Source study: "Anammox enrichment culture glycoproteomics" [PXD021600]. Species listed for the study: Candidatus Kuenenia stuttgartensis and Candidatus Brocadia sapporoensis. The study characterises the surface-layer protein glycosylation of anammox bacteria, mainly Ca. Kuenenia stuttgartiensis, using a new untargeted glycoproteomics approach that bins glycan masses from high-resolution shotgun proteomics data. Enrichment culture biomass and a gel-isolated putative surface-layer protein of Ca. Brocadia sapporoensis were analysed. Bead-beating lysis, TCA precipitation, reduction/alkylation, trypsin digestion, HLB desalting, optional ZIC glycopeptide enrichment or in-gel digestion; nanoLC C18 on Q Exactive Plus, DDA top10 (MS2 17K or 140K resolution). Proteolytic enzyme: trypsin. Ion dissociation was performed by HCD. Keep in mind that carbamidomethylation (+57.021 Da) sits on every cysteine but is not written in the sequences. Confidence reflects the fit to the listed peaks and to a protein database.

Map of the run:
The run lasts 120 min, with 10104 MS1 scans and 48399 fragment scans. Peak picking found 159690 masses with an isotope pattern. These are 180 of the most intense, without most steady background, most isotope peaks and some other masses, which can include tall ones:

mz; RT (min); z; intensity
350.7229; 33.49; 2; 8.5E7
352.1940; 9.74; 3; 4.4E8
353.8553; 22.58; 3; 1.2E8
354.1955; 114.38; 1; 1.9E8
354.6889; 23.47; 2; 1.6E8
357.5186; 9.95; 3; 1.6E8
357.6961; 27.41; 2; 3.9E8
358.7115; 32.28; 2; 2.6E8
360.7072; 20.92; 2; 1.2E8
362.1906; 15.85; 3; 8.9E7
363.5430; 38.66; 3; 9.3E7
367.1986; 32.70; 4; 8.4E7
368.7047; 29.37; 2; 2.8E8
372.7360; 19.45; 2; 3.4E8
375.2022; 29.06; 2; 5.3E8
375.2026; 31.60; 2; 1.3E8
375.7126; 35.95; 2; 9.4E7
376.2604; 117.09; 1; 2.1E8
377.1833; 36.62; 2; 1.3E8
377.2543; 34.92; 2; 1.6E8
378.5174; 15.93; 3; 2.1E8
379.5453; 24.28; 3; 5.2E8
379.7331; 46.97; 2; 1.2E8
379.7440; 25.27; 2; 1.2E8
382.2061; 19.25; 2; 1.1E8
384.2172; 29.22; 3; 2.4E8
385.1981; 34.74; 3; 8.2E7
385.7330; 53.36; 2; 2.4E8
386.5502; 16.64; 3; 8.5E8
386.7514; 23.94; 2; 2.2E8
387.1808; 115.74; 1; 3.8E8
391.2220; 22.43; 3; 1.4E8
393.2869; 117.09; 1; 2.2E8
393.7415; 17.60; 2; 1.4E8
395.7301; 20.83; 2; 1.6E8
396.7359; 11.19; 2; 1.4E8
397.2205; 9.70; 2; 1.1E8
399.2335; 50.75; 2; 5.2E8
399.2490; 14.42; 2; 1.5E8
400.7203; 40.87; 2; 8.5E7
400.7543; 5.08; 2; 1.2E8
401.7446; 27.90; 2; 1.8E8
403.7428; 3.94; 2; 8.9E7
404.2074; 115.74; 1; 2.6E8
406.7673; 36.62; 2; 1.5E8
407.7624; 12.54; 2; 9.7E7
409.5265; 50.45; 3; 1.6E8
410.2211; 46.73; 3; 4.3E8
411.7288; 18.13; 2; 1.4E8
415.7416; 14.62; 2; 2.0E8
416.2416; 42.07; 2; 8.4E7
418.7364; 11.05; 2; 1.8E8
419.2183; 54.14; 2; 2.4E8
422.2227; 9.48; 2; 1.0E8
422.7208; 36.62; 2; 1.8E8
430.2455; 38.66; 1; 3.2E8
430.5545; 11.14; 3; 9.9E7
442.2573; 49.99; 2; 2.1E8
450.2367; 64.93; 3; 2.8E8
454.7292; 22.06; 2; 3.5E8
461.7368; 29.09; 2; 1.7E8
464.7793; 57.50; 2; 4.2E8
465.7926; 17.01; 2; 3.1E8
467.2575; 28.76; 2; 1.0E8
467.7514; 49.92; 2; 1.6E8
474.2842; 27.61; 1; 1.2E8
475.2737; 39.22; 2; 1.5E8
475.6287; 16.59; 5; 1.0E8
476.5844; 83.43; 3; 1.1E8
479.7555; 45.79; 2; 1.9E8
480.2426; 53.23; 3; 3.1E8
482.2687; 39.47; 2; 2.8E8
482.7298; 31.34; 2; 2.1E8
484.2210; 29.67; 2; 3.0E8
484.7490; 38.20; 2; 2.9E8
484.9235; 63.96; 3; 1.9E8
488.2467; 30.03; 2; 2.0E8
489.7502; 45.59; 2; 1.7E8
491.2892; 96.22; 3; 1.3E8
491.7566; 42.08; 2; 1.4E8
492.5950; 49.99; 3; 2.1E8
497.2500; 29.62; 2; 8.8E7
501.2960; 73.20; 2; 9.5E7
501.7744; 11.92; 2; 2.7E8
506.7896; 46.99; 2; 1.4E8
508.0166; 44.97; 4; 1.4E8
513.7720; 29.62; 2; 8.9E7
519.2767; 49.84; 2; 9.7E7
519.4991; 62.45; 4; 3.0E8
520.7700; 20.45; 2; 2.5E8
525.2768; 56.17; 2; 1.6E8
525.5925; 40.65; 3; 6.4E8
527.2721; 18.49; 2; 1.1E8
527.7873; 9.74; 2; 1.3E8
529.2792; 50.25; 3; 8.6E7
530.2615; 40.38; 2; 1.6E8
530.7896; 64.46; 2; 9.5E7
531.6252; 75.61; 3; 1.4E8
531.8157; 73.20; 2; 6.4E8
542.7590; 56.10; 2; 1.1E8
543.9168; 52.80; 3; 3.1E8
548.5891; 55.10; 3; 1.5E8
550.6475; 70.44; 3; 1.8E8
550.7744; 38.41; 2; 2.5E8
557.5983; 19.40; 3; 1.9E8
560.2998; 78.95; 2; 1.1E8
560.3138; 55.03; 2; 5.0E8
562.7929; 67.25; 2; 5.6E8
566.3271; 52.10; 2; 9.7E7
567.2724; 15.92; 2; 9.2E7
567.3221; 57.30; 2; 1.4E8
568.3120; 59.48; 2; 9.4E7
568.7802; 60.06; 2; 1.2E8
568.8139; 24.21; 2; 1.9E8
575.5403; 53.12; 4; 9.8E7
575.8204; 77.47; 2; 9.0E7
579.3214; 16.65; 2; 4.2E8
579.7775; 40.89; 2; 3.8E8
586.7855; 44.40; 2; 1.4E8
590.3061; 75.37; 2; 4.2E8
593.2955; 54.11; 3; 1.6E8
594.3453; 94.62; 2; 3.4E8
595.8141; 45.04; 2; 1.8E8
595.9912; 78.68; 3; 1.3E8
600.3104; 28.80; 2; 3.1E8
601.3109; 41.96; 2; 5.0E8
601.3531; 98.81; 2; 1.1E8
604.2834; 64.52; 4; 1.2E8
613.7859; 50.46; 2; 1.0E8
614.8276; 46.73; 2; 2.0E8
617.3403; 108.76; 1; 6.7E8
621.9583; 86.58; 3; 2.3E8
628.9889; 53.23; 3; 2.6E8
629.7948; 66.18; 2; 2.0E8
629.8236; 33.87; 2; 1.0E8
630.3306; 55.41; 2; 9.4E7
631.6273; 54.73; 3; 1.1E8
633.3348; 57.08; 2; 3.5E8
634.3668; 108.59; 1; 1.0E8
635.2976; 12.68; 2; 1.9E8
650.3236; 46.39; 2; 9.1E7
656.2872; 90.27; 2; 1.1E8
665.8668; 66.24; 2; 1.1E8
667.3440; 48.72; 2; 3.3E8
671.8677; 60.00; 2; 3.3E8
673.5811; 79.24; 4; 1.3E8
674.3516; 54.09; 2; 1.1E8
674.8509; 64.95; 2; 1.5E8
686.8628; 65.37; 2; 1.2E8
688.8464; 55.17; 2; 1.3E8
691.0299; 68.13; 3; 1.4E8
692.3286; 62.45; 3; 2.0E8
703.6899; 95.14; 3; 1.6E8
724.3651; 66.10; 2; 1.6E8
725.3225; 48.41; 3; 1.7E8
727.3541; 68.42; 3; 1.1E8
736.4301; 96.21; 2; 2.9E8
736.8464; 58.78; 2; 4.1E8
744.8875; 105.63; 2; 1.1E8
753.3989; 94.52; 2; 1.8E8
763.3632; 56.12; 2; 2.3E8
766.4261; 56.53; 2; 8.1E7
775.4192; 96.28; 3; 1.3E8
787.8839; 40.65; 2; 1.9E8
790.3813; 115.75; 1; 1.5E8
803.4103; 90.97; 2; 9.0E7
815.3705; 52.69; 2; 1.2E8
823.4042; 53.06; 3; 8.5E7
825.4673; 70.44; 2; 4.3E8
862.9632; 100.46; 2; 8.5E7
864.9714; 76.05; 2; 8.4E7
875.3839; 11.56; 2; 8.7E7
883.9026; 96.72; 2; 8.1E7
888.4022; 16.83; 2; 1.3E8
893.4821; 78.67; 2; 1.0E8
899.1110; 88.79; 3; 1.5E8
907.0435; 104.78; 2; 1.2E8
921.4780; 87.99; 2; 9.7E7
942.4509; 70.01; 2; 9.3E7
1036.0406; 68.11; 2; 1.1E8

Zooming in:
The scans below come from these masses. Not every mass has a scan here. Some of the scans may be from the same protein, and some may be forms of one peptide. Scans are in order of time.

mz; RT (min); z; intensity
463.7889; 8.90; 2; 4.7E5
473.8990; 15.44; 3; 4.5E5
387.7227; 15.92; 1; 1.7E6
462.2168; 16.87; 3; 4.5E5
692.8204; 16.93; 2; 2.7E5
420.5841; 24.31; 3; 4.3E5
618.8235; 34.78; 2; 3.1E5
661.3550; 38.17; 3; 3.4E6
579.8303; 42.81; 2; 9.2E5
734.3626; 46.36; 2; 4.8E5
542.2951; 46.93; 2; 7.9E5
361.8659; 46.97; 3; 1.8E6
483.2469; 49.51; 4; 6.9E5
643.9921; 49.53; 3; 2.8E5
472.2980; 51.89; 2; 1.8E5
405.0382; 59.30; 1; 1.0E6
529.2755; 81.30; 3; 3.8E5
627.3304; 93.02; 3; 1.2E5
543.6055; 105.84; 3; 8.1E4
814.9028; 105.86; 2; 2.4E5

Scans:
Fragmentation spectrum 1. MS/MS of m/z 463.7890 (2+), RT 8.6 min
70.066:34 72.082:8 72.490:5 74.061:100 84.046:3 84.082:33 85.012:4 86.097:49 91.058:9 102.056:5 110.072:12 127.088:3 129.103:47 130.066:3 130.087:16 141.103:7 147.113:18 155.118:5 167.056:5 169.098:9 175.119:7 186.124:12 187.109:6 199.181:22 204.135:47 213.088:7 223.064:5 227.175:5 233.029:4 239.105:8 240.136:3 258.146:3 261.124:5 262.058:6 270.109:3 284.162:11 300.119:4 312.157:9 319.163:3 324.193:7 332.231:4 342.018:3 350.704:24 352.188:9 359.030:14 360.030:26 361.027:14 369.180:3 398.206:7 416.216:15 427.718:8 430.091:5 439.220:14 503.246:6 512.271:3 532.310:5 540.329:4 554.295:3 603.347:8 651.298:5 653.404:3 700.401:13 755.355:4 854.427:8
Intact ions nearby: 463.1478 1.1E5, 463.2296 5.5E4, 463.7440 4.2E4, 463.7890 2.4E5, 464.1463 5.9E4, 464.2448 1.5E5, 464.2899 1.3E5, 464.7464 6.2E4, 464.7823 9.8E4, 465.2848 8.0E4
Putative peptide: no peptide assigned

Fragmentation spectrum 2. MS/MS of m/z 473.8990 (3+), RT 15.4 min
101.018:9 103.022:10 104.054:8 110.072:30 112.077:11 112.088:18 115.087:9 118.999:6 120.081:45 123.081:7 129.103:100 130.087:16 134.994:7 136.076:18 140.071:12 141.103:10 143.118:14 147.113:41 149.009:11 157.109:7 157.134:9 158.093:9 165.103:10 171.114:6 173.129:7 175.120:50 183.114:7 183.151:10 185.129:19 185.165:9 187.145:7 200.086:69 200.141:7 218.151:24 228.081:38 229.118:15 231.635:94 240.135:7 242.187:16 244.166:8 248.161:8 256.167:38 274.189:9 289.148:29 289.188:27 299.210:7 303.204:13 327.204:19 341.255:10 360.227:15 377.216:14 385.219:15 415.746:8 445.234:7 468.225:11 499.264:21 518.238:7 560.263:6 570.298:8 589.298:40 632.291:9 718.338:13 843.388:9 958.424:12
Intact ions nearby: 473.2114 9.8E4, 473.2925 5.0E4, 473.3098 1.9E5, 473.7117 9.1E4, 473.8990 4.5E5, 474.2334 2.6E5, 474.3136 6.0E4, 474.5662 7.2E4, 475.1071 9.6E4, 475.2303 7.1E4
Putative peptide: RIDNASADDMRR
Confidence in the match: high
From: Alanine--tRNA ligase (alaS, Q1PYI8, Kuenenia stuttgartiensis)
Matched peaks: 231.635 [y3 2+]; 175.120 [y1]; 289.148 [y4 2+]; 499.264 [b4]; 112.088 [imm R-NH3]; 385.219 [b3]; 958.424 [b9]; 468.225 [parent-NH3 3+]; 632.291 [y11 2+]; 843.388 [b8]; 158.093 [y1-NH3]; 570.298 [b5]; 104.054 [imm M]; 445.234 [y3-NH3]; 518.238 [y9 2+]; 157.109 [y1-H2O]; 560.263 [y4-NH3]

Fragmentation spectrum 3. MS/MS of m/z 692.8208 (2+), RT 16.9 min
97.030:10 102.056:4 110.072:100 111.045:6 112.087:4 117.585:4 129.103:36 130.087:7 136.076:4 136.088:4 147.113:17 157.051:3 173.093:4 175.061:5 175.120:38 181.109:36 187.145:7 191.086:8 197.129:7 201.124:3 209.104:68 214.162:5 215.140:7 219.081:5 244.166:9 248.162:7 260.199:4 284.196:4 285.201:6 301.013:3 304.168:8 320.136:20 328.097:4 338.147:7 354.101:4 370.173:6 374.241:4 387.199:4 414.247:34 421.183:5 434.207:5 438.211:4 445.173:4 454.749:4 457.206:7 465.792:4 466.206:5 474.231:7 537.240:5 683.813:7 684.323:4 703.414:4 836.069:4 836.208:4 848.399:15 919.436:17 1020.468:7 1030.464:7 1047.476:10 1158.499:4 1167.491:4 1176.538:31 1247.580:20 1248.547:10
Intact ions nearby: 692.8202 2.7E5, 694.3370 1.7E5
Putative peptide: HAEQAGSMVSPDR
Confidence in the match: high
From: Alanine--tRNA ligase (alaS, Q1PYI8, Kuenenia stuttgartiensis)
Matched peaks: 110.072 [imm H]; 209.104 [b2]; 175.120 [y1]; 181.109 [a2]; 1176.538 [y11]; 320.136 [b3-H2O]; 1247.580 [y12]; 919.436 [y9]; 848.399 [y8]; 191.086 [internal SM-CO]; 457.206 [y4-NH3]; 1030.464 [y10-NH3]; 338.147 [b3]; 474.231 [y4]; 683.813 [parent-H2O 2+]; 370.173 [y3-NH3]; 219.081 [internal SM]; 537.240 [b5]; 466.206 [b4]; 102.056 [imm E]; 438.211 [a4]; 112.087 [imm R-NH3]; 387.199 [y3]

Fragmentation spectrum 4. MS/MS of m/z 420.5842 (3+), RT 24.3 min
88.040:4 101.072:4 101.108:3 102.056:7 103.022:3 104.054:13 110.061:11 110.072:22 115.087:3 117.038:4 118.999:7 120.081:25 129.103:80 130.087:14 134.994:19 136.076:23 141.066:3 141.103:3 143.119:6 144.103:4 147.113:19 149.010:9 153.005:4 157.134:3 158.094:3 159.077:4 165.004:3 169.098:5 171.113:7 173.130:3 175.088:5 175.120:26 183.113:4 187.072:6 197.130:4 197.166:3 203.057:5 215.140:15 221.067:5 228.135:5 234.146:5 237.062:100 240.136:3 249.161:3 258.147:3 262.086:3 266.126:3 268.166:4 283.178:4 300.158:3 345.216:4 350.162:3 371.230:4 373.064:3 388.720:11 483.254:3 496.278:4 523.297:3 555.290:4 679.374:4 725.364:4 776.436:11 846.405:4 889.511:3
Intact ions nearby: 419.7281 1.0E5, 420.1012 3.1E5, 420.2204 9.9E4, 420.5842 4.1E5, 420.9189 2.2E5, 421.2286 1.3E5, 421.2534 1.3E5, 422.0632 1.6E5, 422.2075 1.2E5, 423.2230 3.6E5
Putative peptide: IKELPGKEAFK
Confidence in the match: high
From: Alanine--tRNA ligase (alaS, Q1PYI8, Kuenenia stuttgartiensis)
Matched peaks: 129.103 [y1-H2O]; 120.081 [imm F]; 147.113 [y1]; 130.087 [y1-NH3]; 388.720 [y7 2+]; 776.436 [y7]; 102.056 [imm E]; 234.146 [b4-NH3 2+]; 183.113 [y3 2+]; 371.230 [b3]; 679.374 [y6]; 101.108 [imm K]; 889.511 [y8]

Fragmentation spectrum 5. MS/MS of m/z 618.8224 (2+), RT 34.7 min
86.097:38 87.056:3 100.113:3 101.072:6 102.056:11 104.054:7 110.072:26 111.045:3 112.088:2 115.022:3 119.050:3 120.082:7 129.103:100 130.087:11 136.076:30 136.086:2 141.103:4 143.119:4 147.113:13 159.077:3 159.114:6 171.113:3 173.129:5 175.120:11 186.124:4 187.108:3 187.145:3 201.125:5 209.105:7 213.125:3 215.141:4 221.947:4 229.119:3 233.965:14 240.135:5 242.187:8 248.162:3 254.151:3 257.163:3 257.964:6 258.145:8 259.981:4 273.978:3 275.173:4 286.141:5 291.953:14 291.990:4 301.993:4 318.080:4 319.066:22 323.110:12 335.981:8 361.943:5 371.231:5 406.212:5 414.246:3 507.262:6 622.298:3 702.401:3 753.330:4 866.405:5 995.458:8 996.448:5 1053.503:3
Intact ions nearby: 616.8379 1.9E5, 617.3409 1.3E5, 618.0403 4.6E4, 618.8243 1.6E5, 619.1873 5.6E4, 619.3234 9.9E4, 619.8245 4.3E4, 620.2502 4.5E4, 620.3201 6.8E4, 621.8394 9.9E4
Putative peptide: LKELMDTMQK
Confidence in the match: high
From: Alanine--tRNA ligase (alaS, Q1PYI8, Kuenenia stuttgartiensis)
Matched peaks: 129.103 [y1-H2O]; 86.097 [imm L/I]; 147.113 [y1]; 130.087 [y1-NH3]; 102.056 [imm E]; 995.458 [y8]; 258.145 [y2-NH3]; 242.187 [b2]; 104.054 [imm M]; 507.262 [y4]; 101.072 [imm Q]; 371.231 [b3]; 406.212 [y3]; 275.173 [y2]; 753.330 [y6]; 257.163 [y2-H2O]

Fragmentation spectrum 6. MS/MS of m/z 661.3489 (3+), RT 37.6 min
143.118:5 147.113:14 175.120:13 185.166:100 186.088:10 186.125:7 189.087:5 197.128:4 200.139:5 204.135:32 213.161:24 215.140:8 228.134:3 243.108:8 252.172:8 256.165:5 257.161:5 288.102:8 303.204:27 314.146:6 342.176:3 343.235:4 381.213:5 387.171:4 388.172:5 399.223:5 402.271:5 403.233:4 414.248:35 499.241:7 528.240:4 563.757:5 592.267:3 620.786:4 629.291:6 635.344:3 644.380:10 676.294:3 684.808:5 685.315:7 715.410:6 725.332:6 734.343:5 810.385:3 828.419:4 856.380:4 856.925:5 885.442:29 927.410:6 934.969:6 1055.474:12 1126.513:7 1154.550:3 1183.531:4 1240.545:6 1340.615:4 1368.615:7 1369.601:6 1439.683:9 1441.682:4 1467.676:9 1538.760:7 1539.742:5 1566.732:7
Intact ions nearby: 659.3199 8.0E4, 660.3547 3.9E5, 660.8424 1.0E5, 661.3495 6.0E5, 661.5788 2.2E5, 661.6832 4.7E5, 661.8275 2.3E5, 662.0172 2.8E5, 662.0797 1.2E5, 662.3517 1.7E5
Putative peptide: IVGGGGGGRPEMAQAGGQVVGK
Confidence in the match: fairly high
From: Alanine--tRNA ligase (alaS, Q1PYI8, Kuenenia stuttgartiensis)
Matched peaks: 185.166 [a2]; 204.135 [y2]; 885.442 [y20 2+]; 303.204 [y3]; 213.161 [b2]; 147.113 [y1]; 186.088 [internal GQ]; 644.380 [y7]; 252.172 [b3-H2O]; 243.108 [internal GGQ]; 186.125 [y2-H2O]; 715.410 [y8]; 934.969 [y21 2+]; 314.146 [internal QAGG]; 402.271 [y4]; 200.139 [internal QV-CO]; 856.925 [y19 2+]; 256.165 [internal VVG]; 828.419 [y18 2+]; 342.176 [internal GGQV]; 228.134 [internal QV]

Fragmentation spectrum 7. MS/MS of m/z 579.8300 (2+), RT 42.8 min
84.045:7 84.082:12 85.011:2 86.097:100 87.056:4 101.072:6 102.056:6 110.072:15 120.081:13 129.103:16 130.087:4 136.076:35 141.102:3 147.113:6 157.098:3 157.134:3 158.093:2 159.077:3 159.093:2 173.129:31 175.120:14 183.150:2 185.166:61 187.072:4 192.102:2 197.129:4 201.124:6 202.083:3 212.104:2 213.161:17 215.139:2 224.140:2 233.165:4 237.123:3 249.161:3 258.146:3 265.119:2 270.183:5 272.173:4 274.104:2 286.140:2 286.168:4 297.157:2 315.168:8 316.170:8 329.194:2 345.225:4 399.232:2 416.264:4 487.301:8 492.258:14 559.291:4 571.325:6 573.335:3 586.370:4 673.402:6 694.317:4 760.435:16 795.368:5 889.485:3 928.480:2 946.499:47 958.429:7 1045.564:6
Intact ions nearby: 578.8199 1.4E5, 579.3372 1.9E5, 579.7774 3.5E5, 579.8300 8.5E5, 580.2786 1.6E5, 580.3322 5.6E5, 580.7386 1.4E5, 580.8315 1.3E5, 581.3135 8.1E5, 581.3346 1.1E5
Putative peptide: IVGESSVAAGIR
Confidence in the match: high
From: Alanine--tRNA ligase (alaS, Q1PYI8, Kuenenia stuttgartiensis)
Matched peaks: 86.097 [imm L/I]; 185.166 [a2]; 946.499 [y10]; 213.161 [b2]; 129.103 [internal VG-CO]; 760.435 [y8]; 175.120 [y1]; 487.301 [y5]; 84.045 [imm E-H2O]; 102.056 [imm E]; 673.402 [y7]; 1045.564 [y11]; 270.183 [b3]; 586.370 [y6]; 187.072 [internal GE]; 345.225 [y3]; 416.264 [y4]; 157.098 [internal VG]; 889.485 [y9]; 159.077 [internal GE-CO]; 258.146 [internal SVA]; 286.140 [internal VGE]; 158.093 [y1-NH3]; 274.104 [internal GES]

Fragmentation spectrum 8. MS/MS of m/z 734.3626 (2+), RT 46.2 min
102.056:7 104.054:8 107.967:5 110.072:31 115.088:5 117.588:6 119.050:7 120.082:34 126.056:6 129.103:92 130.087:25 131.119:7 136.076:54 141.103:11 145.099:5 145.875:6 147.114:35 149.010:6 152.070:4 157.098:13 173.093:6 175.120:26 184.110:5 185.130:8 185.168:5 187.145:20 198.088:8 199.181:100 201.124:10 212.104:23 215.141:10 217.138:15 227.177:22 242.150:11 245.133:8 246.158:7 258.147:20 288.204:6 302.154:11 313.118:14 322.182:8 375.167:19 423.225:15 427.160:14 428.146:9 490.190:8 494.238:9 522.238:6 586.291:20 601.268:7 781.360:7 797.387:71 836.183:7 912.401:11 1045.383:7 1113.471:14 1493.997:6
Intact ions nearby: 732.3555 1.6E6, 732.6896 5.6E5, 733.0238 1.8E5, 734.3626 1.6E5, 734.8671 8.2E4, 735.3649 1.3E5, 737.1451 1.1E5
Putative peptide: IIQSNDPNYFEK
Confidence in the match: high
From: Inositol-1-monophosphatase (suhB, A0A6G7GMG4, Kuenenia stuttgartiensis)
Matched peaks: 199.181 [a2]; 129.103 [y1-H2O]; 797.387 [y6]; 136.076 [imm Y]; 147.114 [y1]; 120.082 [imm F]; 130.087 [y1-NH3]; 212.104 [internal PN]; 227.177 [b2]; 258.147 [y2-H2O]; 586.291 [y4]; 375.167 [internal PNY]; 423.225 [y3]; 242.150 [internal IQ]; 102.056 [imm E]; 522.238 [internal PNYF]; 184.110 [internal PN-CO]

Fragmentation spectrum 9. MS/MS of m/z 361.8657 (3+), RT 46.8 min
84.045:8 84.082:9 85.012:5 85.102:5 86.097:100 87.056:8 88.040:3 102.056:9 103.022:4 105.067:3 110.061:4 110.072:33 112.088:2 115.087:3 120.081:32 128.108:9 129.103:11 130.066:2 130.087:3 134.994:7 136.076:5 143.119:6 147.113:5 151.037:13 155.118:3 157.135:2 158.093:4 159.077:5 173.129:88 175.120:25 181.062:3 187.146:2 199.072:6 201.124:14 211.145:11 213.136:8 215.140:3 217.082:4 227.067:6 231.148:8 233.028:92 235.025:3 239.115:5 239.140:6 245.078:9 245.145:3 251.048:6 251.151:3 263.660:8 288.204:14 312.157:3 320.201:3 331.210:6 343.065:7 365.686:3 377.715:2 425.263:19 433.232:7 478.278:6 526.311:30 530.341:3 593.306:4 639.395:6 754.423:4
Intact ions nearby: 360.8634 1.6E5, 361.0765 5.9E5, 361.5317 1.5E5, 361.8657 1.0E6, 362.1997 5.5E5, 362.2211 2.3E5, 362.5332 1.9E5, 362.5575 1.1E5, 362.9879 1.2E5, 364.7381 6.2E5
Putative peptide: SIEDITHLR
Confidence in the match: high
From: Alanine--tRNA ligase (alaS, Q1PYI8, Kuenenia stuttgartiensis)
Matched peaks: 86.097 [imm L/I]; 173.129 [a2]; 110.072 [imm H]; 526.311 [y4]; 175.120 [y1]; 425.263 [y3]; 201.124 [b2]; 288.204 [y2]; 245.078 [internal ED]; 102.056 [imm E]; 84.045 [imm E-H2O]; 213.136 [y3 2+]; 263.660 [y4 2+]; 433.232 [y7-H2O 2+]; 639.395 [y5]; 227.067 [internal ED-H2O]; 239.115 [internal TH]; 158.093 [y1-NH3]; 217.082 [internal ED-CO]; 754.423 [y6]; 88.040 [imm D]; 215.140 [internal IT]; 251.151 [internal HL]; 320.201 [y5 2+]; 312.157 [b3-H2O]; 112.088 [imm R-NH3]; 377.715 [y6 2+]; 187.146 [internal IT-CO]

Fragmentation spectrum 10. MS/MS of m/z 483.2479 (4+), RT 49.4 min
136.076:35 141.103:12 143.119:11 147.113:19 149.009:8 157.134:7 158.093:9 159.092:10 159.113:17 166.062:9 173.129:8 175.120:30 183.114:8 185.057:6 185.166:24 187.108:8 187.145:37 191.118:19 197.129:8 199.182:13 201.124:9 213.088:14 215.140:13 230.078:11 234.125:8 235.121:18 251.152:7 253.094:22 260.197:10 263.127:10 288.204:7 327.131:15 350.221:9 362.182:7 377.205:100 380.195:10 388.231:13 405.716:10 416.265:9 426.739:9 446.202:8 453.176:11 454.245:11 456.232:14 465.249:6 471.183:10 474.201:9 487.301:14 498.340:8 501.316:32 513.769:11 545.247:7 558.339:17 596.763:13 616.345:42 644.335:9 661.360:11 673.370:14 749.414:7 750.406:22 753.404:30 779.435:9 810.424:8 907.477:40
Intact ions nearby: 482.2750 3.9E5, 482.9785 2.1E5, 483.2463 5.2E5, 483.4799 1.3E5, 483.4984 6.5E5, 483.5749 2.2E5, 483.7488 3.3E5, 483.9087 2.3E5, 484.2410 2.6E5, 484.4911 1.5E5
Putative peptide: APDNFVEIHPHDAAQLR
Confidence in the match: high
From: Similar to FeS molybdopterin oxidoreductase proteins (napA, Q1PVH1, Kuenenia stuttgartiensis)
Matched peaks: 907.477 [y8]; 175.120 [y1]; 558.339 [y5]; 673.370 [y6]; 487.301 [y4]; 141.103 [a2]; 454.245 [y8 2+]; 513.769 [y9-H2O 2+]; 405.716 [y7 2+]; 416.265 [y3]; 158.093 [y1-NH3]; 810.424 [y7]; 288.204 [y2]

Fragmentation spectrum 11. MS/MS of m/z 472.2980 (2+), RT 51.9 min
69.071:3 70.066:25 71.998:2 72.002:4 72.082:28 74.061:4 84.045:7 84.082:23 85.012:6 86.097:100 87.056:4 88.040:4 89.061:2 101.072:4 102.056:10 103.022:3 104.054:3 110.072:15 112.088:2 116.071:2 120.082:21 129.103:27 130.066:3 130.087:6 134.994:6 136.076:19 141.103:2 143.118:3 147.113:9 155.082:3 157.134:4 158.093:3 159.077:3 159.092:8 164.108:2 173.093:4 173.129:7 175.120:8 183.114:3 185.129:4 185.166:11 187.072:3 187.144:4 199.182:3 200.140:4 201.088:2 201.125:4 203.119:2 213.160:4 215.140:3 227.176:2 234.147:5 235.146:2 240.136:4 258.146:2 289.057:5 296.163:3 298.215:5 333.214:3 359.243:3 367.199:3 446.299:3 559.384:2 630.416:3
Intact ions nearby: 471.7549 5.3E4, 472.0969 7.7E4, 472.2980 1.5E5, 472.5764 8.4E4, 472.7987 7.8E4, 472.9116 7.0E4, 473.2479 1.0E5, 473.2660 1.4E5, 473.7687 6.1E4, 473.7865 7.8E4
Putative peptide: EAIALLVSK
Confidence in the match: high
From: Carboxymuconolactone decarboxylase-like domain-containing protein (KSMBR1_2596, Q1PWW1, Kuenenia stuttgartiensis)
Matched peaks: 86.097 [imm L/I]; 72.082 [imm V]; 129.103 [y1-H2O]; 84.082 [imm K-NH3]; 102.056 [a1]; 147.113 [y1]; 84.045 [imm E-H2O]; 130.087 [y1-NH3]; 234.147 [y2]; 298.215 [internal IAL]; 173.093 [a2]; 296.163 [b3-H2O]; 446.299 [y4]; 630.416 [y6]; 215.140 [y4-NH3 2+]; 333.214 [y3]; 367.199 [b4-H2O]; 559.384 [y5]; 201.088 [b2]

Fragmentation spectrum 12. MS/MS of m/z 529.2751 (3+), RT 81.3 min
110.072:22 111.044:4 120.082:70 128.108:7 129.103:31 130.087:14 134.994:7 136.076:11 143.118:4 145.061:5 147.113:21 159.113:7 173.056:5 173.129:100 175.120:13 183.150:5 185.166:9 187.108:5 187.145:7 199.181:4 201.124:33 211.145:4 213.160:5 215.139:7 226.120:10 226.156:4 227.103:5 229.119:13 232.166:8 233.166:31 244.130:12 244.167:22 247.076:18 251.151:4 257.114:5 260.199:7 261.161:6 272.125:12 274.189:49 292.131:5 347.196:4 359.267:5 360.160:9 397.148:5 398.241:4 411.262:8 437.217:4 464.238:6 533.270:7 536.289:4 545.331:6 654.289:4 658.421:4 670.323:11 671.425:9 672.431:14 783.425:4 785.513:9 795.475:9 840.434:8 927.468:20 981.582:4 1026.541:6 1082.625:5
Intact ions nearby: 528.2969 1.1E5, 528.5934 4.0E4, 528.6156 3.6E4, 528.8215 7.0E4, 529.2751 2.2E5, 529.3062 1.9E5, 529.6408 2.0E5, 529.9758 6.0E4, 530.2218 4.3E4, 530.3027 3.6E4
Putative peptide: SIMDIVSGLHSGDVR
Confidence in the match: high
From: Similar to FeS molybdopterin oxidoreductase proteins (napA, Q1PVH1, Kuenenia stuttgartiensis)
Matched peaks: 173.129 [a2]; 274.189 [y2]; 201.124 [b2]; 110.072 [imm H]; 927.468 [y9]; 175.120 [y1]; 244.130 [internal VSG]; 272.125 [internal GDV]; 670.323 [y6]; 226.120 [internal VSG-H2O]; 360.160 [internal IMD]; 840.434 [y8]; 533.270 [y5]; 1026.541 [y10]; 464.238 [y9 2+]; 397.148 [internal HSGD]
Further peaks fit a co-eluting peptide: LFGSVTSVHIADVLK [z=3] - 147.113 [y1]; 260.199 [y2]; 261.161 [b2]; 359.267 [y3]; 545.331 [y5]; 658.421 [y6]; 795.475 [y7]; 981.582 [y9]; 1082.625 [y10]

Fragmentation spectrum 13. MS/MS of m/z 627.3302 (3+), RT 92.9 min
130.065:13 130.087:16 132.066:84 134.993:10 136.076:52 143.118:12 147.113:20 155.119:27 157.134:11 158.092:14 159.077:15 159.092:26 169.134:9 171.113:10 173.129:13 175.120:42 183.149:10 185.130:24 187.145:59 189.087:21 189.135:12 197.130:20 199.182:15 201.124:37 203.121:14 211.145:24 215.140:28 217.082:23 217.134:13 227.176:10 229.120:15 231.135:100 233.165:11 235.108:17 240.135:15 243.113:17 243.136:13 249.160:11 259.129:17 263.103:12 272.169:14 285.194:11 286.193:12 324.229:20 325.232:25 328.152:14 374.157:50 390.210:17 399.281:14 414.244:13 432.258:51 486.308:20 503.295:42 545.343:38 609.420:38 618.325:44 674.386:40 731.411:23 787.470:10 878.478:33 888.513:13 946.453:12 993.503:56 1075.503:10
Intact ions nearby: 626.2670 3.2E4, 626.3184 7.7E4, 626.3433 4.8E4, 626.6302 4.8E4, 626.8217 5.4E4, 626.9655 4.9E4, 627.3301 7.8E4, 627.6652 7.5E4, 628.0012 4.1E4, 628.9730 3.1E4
Putative peptide: SEEEKFLETLELGTVR
Confidence in the match: fairly high
From: Alanine--tRNA ligase (alaS, Q1PYI8, Kuenenia stuttgartiensis)
Matched peaks: 432.258 [y4]; 175.120 [y1]; 674.386 [y6]; 545.343 [y5]; 217.082 [b2]; 189.087 [a2]; 158.092 [y1-NH3]; 414.244 [y4-H2O]; 888.513 [y8]; 1075.503 [b9-H2O]; 787.470 [y7]

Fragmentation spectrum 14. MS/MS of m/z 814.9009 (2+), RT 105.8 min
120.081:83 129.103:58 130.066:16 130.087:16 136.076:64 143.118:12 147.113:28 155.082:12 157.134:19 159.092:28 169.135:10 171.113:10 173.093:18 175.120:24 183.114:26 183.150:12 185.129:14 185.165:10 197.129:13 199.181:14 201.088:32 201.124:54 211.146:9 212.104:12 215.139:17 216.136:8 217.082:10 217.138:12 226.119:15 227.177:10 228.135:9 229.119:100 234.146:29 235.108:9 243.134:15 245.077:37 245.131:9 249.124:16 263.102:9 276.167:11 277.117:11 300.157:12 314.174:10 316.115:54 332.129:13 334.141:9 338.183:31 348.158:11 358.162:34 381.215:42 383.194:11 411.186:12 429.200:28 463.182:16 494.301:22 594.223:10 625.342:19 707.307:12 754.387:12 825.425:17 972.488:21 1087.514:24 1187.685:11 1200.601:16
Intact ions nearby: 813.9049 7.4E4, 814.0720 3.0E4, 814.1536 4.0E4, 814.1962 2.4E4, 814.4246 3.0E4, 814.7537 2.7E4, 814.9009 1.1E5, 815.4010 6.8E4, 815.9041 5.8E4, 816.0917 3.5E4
Putative peptide: LDEALDFAEMLFSK
Confidence in the match: high
From: Alanine--tRNA ligase (alaS, Q1PYI8, Kuenenia stuttgartiensis)
Matched peaks: 229.119 [b2]; 120.081 [imm F]; 129.103 [y1-H2O]; 316.115 [internal DEA]; 201.124 [a2]; 381.215 [y3]; 245.077 [internal DE]; 358.162 [b3]; 201.088 [internal EA]; 234.146 [y2]; 147.113 [y1]; 429.200 [b4]; 1087.514 [y9]; 494.301 [y4]; 972.488 [y8]; 157.134 [internal AL-CO]; 625.342 [y5]; 173.093 [internal EA-CO]; 825.425 [y7]; 130.087 [y1-NH3]; 1200.601 [y10]; 463.182 [internal DFAE]; 185.129 [internal AL]; 332.129 [internal AEM]; 300.157 [internal ALD]; 754.387 [y6]; 217.138 [internal ML-CO]; 411.186 [b4-H2O]; 348.158 [internal FAE]; 217.082 [internal DE-CO]; 314.174 [internal EAL]; 245.131 [internal ML]; 235.108 [internal FS]; 263.102 [internal DF]; 334.141 [internal DFA]; 216.136 [y2-H2O]

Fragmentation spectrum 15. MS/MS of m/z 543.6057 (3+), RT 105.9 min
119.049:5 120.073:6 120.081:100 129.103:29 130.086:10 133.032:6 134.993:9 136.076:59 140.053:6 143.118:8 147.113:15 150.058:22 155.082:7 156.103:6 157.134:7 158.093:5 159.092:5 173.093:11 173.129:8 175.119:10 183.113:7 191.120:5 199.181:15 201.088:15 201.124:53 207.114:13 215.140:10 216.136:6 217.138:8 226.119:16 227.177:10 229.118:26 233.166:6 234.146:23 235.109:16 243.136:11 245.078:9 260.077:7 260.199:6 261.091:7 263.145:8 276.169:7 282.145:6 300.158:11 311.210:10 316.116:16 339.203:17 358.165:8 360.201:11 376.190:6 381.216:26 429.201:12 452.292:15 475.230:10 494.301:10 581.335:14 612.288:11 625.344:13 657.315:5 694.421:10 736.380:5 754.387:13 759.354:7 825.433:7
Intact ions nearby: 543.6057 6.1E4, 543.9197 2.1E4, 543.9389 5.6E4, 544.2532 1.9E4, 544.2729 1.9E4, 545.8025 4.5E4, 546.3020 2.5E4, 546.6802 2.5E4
Same neutral mass as scan 14, at another charge and at about the same time. Shared peaks include scan 14's b4, y1, y2, y3, y4, y5, y6 and y7.
Putative peptide: LDEALDFAEMLFSK
Confidence in the match: high
From: Alanine--tRNA ligase (alaS, Q1PYI8, Kuenenia stuttgartiensis)
Matched peaks: 120.081 [imm F]; 201.124 [a2]; 129.103 [y1-H2O]; 229.118 [b2]; 381.216 [y3]; 234.146 [y2]; 316.116 [internal DEA]; 147.113 [y1]; 625.344 [y5]; 754.387 [y6]; 429.201 [b4]; 300.158 [internal ALD]; 130.086 [y1-NH3]; 494.301 [y4]; 358.165 [b3]; 825.433 [y7]; 216.136 [y2-H2O]; 376.190 [internal LDF]; 657.315 [b6]; 736.380 [y6-H2O]

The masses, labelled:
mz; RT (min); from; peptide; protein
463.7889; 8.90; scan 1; unlabelled; -
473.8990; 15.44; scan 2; RIDNASADDMRR; alaS
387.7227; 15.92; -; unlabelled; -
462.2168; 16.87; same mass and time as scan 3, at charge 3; HAEQAGSMVSPDR; alaS
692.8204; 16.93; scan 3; HAEQAGSMVSPDR; alaS
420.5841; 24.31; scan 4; IKELPGKEAFK; alaS
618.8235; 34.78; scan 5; LKELMDTMQK; alaS
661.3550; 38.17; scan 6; IVGGGGGGRPEMAQAGGQVVGK; alaS
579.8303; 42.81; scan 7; IVGESSVAAGIR; alaS
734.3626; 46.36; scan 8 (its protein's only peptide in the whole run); IIQSNDPNYFEK; suhB (rests on one peptide)
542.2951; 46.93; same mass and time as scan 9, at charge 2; SIEDITHLR; alaS
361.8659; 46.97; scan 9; SIEDITHLR; alaS
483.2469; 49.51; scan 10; APDNFVEIHPHDAAQLR; napA
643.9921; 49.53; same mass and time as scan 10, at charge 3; APDNFVEIHPHDAAQLR; napA
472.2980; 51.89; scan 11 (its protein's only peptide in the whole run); EAIALLVSK; Carboxymuconolactone decarboxylase-like domain-containing protein (Q1PWW1) (rests on one peptide)
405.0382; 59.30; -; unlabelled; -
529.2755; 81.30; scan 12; SIMDIVSGLHSGDVR; napA
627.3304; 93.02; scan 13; SEEEKFLETLELGTVR; alaS
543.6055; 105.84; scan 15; LDEALDFAEMLFSK; alaS
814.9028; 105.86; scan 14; LDEALDFAEMLFSK; alaS

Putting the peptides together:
- Scans 2, 3, 4, 5, 6, 7, 9, 13, 14 and 15: 9 peptides of Alanine--tRNA ligase (alaS, Q1PYI8, Kuenenia stuttgartiensis). These scans cover residues 257-265, 357-382, 385-395, 585-597, 686-697, 781-792 and 843-878 of its 885 residues.
- Scans 10 and 12: 2 peptides of Similar to FeS molybdopterin oxidoreductase proteins (napA, Q1PVH1, Kuenenia stuttgartiensis). These scans cover residues 394-408 and 620-636 of its 715 residues.